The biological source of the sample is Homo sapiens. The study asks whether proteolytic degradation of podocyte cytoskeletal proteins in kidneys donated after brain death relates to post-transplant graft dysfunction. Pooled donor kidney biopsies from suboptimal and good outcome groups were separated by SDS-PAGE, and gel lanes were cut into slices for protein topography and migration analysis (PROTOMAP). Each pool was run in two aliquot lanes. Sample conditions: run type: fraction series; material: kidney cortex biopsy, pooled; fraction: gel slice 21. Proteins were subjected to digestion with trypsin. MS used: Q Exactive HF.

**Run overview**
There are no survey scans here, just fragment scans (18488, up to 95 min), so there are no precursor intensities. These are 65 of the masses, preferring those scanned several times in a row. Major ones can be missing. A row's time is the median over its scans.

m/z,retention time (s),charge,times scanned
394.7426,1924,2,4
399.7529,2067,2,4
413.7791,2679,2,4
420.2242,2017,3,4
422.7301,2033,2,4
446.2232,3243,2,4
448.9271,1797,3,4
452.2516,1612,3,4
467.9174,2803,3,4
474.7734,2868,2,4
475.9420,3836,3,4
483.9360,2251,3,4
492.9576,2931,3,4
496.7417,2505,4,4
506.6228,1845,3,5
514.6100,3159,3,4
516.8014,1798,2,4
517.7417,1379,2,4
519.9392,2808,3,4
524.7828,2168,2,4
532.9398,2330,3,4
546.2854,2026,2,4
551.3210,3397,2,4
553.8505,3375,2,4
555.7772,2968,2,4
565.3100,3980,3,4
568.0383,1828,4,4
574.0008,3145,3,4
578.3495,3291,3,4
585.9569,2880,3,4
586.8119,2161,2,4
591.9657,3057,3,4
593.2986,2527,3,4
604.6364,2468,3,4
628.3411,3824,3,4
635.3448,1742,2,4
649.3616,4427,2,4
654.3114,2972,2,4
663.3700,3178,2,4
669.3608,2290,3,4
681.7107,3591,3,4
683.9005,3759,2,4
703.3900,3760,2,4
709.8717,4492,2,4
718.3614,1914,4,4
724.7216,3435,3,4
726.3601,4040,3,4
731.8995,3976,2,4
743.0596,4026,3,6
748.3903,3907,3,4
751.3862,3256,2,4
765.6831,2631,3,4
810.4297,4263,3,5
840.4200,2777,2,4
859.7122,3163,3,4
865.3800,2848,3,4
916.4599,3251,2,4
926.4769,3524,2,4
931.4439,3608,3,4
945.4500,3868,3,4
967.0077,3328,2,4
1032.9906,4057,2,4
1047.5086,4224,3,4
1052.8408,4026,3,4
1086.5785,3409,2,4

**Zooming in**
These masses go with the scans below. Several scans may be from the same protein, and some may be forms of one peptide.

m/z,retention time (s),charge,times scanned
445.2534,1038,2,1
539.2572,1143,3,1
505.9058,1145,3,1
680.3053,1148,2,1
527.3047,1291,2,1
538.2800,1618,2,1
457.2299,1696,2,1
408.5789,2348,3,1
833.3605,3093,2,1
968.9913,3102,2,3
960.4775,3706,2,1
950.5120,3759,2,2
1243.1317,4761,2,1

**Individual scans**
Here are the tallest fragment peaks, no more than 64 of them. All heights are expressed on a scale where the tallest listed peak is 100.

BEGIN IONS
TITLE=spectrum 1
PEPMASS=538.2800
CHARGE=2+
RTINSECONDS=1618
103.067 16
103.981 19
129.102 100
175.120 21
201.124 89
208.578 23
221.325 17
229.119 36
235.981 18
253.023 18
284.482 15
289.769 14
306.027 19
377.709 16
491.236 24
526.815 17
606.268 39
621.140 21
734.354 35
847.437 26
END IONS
Peak labels: 175.120 y1, 491.236 y4, 606.268 y5, 734.354 y6, 847.437 y7, 229.119 b2, 201.124 a2
Proposed peptide: EVLKDMGQR, 0.98
From: Mitochondrial import inner membrane translocase subunit Tim22 (TIMM22, Q9Y584)

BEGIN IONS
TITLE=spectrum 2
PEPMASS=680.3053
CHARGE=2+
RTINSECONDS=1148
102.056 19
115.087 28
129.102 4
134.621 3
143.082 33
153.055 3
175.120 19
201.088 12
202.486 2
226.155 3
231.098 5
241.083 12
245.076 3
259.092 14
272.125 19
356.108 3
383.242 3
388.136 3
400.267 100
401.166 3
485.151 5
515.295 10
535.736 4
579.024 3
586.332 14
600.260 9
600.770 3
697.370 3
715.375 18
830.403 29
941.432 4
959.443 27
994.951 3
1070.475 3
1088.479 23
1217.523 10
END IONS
Peak labels: 175.120 y1, 400.267 y3, 515.295 y4, 586.332 y5, 715.375 y6, 830.403 y7, 959.443 y8, 1088.479 y9, 1217.523 y10, 143.082 b2, 272.125 b3, 401.166 b4, 383.242 y3-NH3, 697.370 y6-H2O, 941.432 y8-H2O, 1070.475 y9-H2O, 535.736 y9-H2O++, 600.260 y10-H2O++, 115.087 a2, 201.088 int AE, 226.155 int PK, 231.098 int EE-CO, 241.083 int EE-H2O, 245.076 int ED, 259.092 int EE, 388.136 int EEE, 102.056 immonium E
Proposed peptide: AAEEEDEADPKR, 0.99
From: Parathymosin (PTMS, P20962)

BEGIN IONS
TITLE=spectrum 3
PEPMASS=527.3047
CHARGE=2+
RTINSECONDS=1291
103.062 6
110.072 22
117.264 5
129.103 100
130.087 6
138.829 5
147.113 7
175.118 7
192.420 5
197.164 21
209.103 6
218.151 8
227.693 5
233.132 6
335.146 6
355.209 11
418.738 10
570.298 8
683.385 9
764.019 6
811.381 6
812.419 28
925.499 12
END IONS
Peak labels: 147.113 y1, 218.151 y2, 355.209 y3, 570.298 y5, 683.385 y6, 812.419 y7, 925.499 y8, 418.738 b7++, 129.103 y1-H2O, 130.087 y1-NH3, 110.072 immonium H
Proposed peptide: KIEISQHAK, 0.99
From: Large ribosomal subunit protein eL43 (RPL37A, P61513)

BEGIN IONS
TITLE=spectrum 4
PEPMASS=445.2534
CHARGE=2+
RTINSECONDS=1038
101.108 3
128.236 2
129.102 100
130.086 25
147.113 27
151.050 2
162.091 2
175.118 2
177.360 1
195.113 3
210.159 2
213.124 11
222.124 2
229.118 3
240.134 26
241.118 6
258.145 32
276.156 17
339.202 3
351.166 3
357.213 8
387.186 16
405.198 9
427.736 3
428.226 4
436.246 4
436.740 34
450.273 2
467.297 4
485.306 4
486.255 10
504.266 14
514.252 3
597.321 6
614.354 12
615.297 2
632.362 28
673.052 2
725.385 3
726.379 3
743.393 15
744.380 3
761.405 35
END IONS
Peak labels: 147.113 y1, 276.156 y2, 405.198 y3, 504.266 y4, 632.362 y5, 761.405 y6, 258.145 b2, 485.306 b4, 614.354 b5, 743.393 b6, 129.102 y1-H2O, 130.086 y1-NH3, 387.186 y3-H2O, 486.255 y4-H2O, 744.380 y6-NH3, 240.134 b2-H2O, 241.118 b2-NH3, 467.297 b4-H2O, 597.321 b5-NH3, 725.385 b6-H2O, 101.108 a1, 436.246 p-H2O++, 436.740 p-NH3++, 229.118 int VE, 339.202 int EKV-H2O, 357.213 int EKV
Proposed peptide: KEKVEEK, 0.99
From: Parathymosin (PTMS, P20962)

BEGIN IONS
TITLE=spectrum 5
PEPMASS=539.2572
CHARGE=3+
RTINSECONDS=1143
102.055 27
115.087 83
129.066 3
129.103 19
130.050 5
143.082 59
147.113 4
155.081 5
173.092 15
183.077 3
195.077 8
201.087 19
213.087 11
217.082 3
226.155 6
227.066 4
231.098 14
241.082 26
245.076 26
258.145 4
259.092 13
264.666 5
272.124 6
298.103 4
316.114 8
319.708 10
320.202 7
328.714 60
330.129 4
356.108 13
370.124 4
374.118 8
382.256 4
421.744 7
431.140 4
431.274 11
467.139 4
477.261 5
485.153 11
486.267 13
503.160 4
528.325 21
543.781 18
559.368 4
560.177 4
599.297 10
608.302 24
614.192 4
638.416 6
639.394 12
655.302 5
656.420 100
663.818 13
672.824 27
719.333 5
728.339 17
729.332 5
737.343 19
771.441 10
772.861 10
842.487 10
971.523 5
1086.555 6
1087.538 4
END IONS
Relative to scan 2, the neutral mass is about 256.15 Da heavier. Recurring here: scan 2's b2 and b3. Shifted by that mass: scan 2's y1 to 431.274 (y3 here), y3 to 656.420 (y5 here), y4 to 771.441 (y6 here), y5 to 842.487 (y7 here), y6 to 971.523 (y8 here).
Peak labels: 147.113 y1, 431.274 y3, 559.368 y4, 656.420 y5, 328.714 y5++, 771.441 y6, 842.487 y7, 421.744 y7++, 971.523 y8, 486.267 y8++, 1086.555 y9, 543.781 y9++, 608.302 y10++, 672.824 y11++, 737.343 y12++, 772.861 y13++, 143.082 b2, 272.124 b3, 129.103 y1-H2O, 258.145 y2-NH3, 639.394 y5-NH3, 320.202 y5-NH3++, 477.261 y8-H2O++, 599.297 y10-H2O++, 663.818 y11-H2O++, 728.339 y12-H2O++, 115.087 a2, 173.092 int AE-CO, 183.077 int AE-H2O, 201.087 int AE, 213.087 int DP, 217.082 int ED-CO, 226.155 int PK, 227.066 int ED-H2O, 231.098 int EE-CO, 241.082 int EE-H2O, 245.076 int ED, 259.092 int EE, 298.103 int DEA-H2O, 316.114 int DEA, 330.129 int AEE, 356.108 int EED-H2O, 374.118 int EED, 382.256 int PKR, 431.140 int DEAD, 503.160 int EEED, 102.055 immonium E
Proposed peptide: AAEEEDEADPKRQK, 0.99
From: Parathymosin (PTMS, P20962)

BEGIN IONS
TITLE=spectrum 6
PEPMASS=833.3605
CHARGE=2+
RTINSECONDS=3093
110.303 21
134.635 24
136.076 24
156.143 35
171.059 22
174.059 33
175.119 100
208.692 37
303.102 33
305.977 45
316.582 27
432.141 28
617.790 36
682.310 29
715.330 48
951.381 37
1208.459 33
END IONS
Peak labels: 175.119 y1, 715.330 y5, 617.790 y9++, 682.310 y10++, 174.059 b1, 303.102 b2, 432.141 b3, 951.381 b7, 1208.459 b9, 136.076 immonium Y
Proposed peptide: [Acetyl]-MEEYAREPC[Carbamidomethyl]PWR, 0.99
From: Mitochondrial import inner membrane translocase subunit Tim17-B (TIMM17B, O60830) (or a close relative)

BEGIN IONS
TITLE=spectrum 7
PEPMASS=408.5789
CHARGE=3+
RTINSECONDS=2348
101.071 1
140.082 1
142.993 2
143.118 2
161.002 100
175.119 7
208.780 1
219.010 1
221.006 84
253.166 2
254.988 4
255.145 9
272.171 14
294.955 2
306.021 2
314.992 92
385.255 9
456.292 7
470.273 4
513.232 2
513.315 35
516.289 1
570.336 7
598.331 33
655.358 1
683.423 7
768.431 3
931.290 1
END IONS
Peak labels: 175.119 y1, 272.171 y2, 385.255 y3, 456.292 y4, 513.315 y5, 683.423 y7, 470.273 b4, 598.331 b6, 768.431 b8, 255.145 y2-NH3, 253.166 b2-NH3, 570.336 a6
Proposed peptide: LRAEAGLGALPR, 0.99
From: Peroxisomal membrane protein 2 (PXMP2, Q9NR77)

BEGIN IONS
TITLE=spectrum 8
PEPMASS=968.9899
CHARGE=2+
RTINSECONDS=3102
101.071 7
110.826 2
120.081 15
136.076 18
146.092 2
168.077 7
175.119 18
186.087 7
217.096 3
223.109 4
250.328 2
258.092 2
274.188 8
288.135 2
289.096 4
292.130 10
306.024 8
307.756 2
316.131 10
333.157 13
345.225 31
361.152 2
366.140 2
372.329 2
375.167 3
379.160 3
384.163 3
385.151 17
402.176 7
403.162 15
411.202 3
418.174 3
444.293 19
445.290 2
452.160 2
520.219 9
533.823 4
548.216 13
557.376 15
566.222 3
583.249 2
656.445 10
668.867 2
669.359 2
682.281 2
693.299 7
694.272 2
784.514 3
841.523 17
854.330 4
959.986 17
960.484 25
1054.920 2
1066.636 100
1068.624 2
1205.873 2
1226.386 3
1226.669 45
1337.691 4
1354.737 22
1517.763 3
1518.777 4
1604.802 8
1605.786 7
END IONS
Peak labels: 175.119 y1, 274.188 y2, 345.225 y3, 444.293 y4, 557.376 y5, 656.445 y6, 841.523 y8, 1066.636 y10, 533.823 y10++, 1226.669 y11, 1354.737 y12, 186.087 b2, 333.157 b3, 583.249 b5, 1337.691 y12-NH3, 669.359 y12-NH3++, 168.077 b2-H2O, 316.131 b3-NH3, 402.176 b4-H2O, 403.162 b4-NH3, 566.222 b5-NH3, 693.299 b6-H2O, 101.071 a1, 959.986 p-H2O++, 960.484 p-NH3++, 258.092 int C[Carbamidomethyl]P, 289.096 int QC[Carbamidomethyl], 292.130 int YQ, 361.152 int SYQ-H2O, 379.160 int SYQ, 452.160 int YQC[Carbamidomethyl], 120.081 immonium F, 136.076 immonium Y
Proposed peptide: QGFSYQC[Carbamidomethyl]PQGQVIVAVR, 0.99
From: Dermatopontin (DPT, Q07507)

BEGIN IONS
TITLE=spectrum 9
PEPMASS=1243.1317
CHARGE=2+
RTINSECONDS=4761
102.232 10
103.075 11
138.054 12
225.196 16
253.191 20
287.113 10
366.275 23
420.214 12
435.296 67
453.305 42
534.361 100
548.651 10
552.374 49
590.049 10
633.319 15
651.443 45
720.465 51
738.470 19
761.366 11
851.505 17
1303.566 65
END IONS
Peak labels: 420.214 y4, 633.319 y6, 761.366 y8, 1303.566 y13, 253.191 b2, 366.275 b3, 453.305 b4, 552.374 b5, 651.443 b6, 738.470 b7, 435.296 b4-H2O, 534.361 b5-H2O, 720.465 b7-H2O, 851.505 b8-H2O, 225.196 a2
Proposed peptide: [Delta:H(2)C(2)]-ILLSVVSMLAEPNDESGANVDASK, 0.40 or something else, 0.60
From: Ubiquitin-conjugating enzyme E2 G2 (UBE2G2, P60604), if the peptide is right

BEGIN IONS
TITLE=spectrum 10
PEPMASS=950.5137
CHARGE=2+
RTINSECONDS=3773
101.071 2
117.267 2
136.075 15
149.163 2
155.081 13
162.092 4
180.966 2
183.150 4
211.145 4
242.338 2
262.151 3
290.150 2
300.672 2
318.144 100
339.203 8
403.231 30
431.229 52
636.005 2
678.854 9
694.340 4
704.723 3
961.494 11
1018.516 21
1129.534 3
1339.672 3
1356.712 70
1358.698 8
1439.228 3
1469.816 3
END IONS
Peak labels: 262.151 y2, 694.340 y6, 961.494 y9, 1018.516 y10, 1356.712 y13, 678.854 y13++, 155.081 b2, 318.144 b3, 431.229 b4, 290.150 a3, 403.231 a4, 183.150 int IP-CO, 211.145 int IP, 339.203 int PLQ, 101.071 immonium Q, 136.075 immonium Y
Proposed peptide: [Delta:H(2)C(2)]-AGYIIPLQGPGLTTTESR, 0.40 or something else, 0.60
From: Lysosomal alpha-glucosidase (GAA, P10253), if the peptide is right

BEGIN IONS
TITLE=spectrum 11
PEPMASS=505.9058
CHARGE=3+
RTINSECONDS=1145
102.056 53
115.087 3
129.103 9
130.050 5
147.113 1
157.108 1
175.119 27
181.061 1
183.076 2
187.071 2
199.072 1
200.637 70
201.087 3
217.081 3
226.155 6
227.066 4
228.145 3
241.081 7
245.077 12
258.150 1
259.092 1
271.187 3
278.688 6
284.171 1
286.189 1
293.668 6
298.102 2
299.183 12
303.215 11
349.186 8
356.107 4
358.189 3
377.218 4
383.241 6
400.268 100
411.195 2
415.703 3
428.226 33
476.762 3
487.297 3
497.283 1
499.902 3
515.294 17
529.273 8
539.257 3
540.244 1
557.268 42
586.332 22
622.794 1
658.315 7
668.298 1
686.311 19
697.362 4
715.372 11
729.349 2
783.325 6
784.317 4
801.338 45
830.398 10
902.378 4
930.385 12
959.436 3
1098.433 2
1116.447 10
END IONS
Relative to scan 2, this peptide measures about 156.10 Da heavier. The peaks in common include scan 2's y1, y3, y4, y5, y6, y7 and y8. Shifted by that mass: that scan's b2 to 299.183 (b3 here), b3 to 428.226 (b4 here), b4 to 557.268 (b5 here).
Peak labels: 175.119 y1, 303.215 y2, 400.268 y3, 200.637 y3++, 515.294 y4, 258.150 y4++, 586.332 y5, 293.668 y5++, 715.372 y6, 358.189 y6++, 830.398 y7, 415.703 y7++, 959.436 y8, 228.145 b2, 299.183 b3, 428.226 b4, 557.268 b5, 686.311 b6, 801.338 b7, 930.385 b8, 1116.447 b10, 157.108 y1-H2O, 286.189 y2-NH3, 383.241 y3-NH3, 497.283 y4-H2O, 697.362 y6-H2O, 349.186 y6-H2O++, 411.195 b4-NH3, 539.257 b5-H2O, 540.244 b5-NH3, 668.298 b6-H2O, 783.325 b7-H2O, 784.317 b7-NH3, 1098.433 b10-H2O, 271.187 a3, 529.273 a5, 658.315 a6, 499.902 p-H2O+++, 183.076 int AE-H2O, 187.071 int AD, 201.087 int AE, 217.081 int ED-CO, 226.155 int PK, 227.066 int ED-H2O, 241.081 int EE-H2O, 245.077 int ED, 259.092 int EE, 102.056 immonium E
Proposed peptide: RAAEEEDEADPKR, 0.99
From: Parathymosin (PTMS, P20962)

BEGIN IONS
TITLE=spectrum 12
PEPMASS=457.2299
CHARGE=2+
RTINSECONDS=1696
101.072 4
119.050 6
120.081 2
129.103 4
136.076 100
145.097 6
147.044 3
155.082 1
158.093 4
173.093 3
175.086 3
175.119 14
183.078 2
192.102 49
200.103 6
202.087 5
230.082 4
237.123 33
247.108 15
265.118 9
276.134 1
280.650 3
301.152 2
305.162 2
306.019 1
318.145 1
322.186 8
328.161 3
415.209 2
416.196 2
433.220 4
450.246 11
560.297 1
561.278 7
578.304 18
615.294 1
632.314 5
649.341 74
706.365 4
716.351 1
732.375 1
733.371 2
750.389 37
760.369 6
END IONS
Peak labels: 175.119 y1, 322.186 y2, 450.246 y3, 578.304 y4, 649.341 y5, 750.389 y6, 265.118 b2, 158.093 y1-NH3, 305.162 y2-NH3, 433.220 y3-NH3, 560.297 y4-H2O, 561.278 y4-NH3, 632.314 y5-NH3, 732.375 y6-H2O, 247.108 b2-H2O, 318.145 b3-H2O, 237.123 a2, 145.097 int TA-CO, 155.082 int TA-H2O, 173.093 int TA, 200.103 int AQ, 276.134 int QF, 301.152 int TAQ, 328.161 int AQQ, 101.072 immonium Q, 120.081 immonium F, 136.076 immonium Y
Proposed peptide: YTAQQFR, 0.99
From: Mitochondrial import inner membrane translocase subunit Tim17-B (TIMM17B, O60830)

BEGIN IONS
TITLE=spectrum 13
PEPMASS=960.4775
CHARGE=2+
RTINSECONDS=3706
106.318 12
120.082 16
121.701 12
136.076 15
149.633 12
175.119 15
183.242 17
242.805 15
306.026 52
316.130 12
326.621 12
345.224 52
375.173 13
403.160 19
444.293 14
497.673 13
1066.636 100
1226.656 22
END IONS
Against scan 8, this peptide measures about 17.02 Da lighter. Shared peaks include scan 8's y1, y3, y4, y10 and y11. Moved by the same mass: scan 8's b3 to 316.130.
Peak labels: 175.119 y1, 345.224 y3, 444.293 y4, 1066.636 y10, 1226.656 y11, 316.130 b3, 403.160 b4, 120.082 immonium F, 136.076 immonium Y
Proposed peptide: [Gln->pyro-Glu]-QGFSYQC[Carbamidomethyl]PQGQVIVAVR, 0.90
From: Dermatopontin (DPT, Q07507)

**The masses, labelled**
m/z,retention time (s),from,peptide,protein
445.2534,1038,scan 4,KEKVEEK,PTMS
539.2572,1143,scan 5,AAEEEDEADPKRQK,PTMS
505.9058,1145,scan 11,RAAEEEDEADPKR,PTMS
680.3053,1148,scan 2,AAEEEDEADPKR,PTMS
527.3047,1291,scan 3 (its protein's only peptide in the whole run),KIEISQHAK,RPL37A (rests on one peptide)
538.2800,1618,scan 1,EVLKDMGQR,TIMM22
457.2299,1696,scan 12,YTAQQFR,TIMM17B
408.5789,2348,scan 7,LRAEAGLGALPR,PXMP2
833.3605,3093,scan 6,[Acetyl]-MEEYAREPC[Carbamidomethyl]PWR,TIMM17B (or a close relative)
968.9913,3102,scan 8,QGFSYQC[Carbamidomethyl]PQGQVIVAVR,DPT
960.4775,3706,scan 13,[Gln->pyro-Glu]-QGFSYQC[Carbamidomethyl]PQGQVIVAVR,DPT
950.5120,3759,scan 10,[Delta:H(2)C(2)]-AGYIIPLQGPGLTTTESR (only a guess),"GAA, if the peptide is right"
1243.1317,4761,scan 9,[Delta:H(2)C(2)]-ILLSVVSMLAEPNDESGANVDASK (only a guess),"UBE2G2, if the peptide is right"

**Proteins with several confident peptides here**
- Scans 2, 4, 5 and 11: 4 peptides of Parathymosin (PTMS, P20962). These scans cover residues 21-27 and 81-95 of its 102 residues.
- Scans 6 and 12: 2 peptides of Mitochondrial import inner membrane translocase subunit Tim17-B (TIMM17B, O60830). These scans cover residues 1-12 and 136-142 of its 172 residues. 1 of the peptides could also come from a close relative.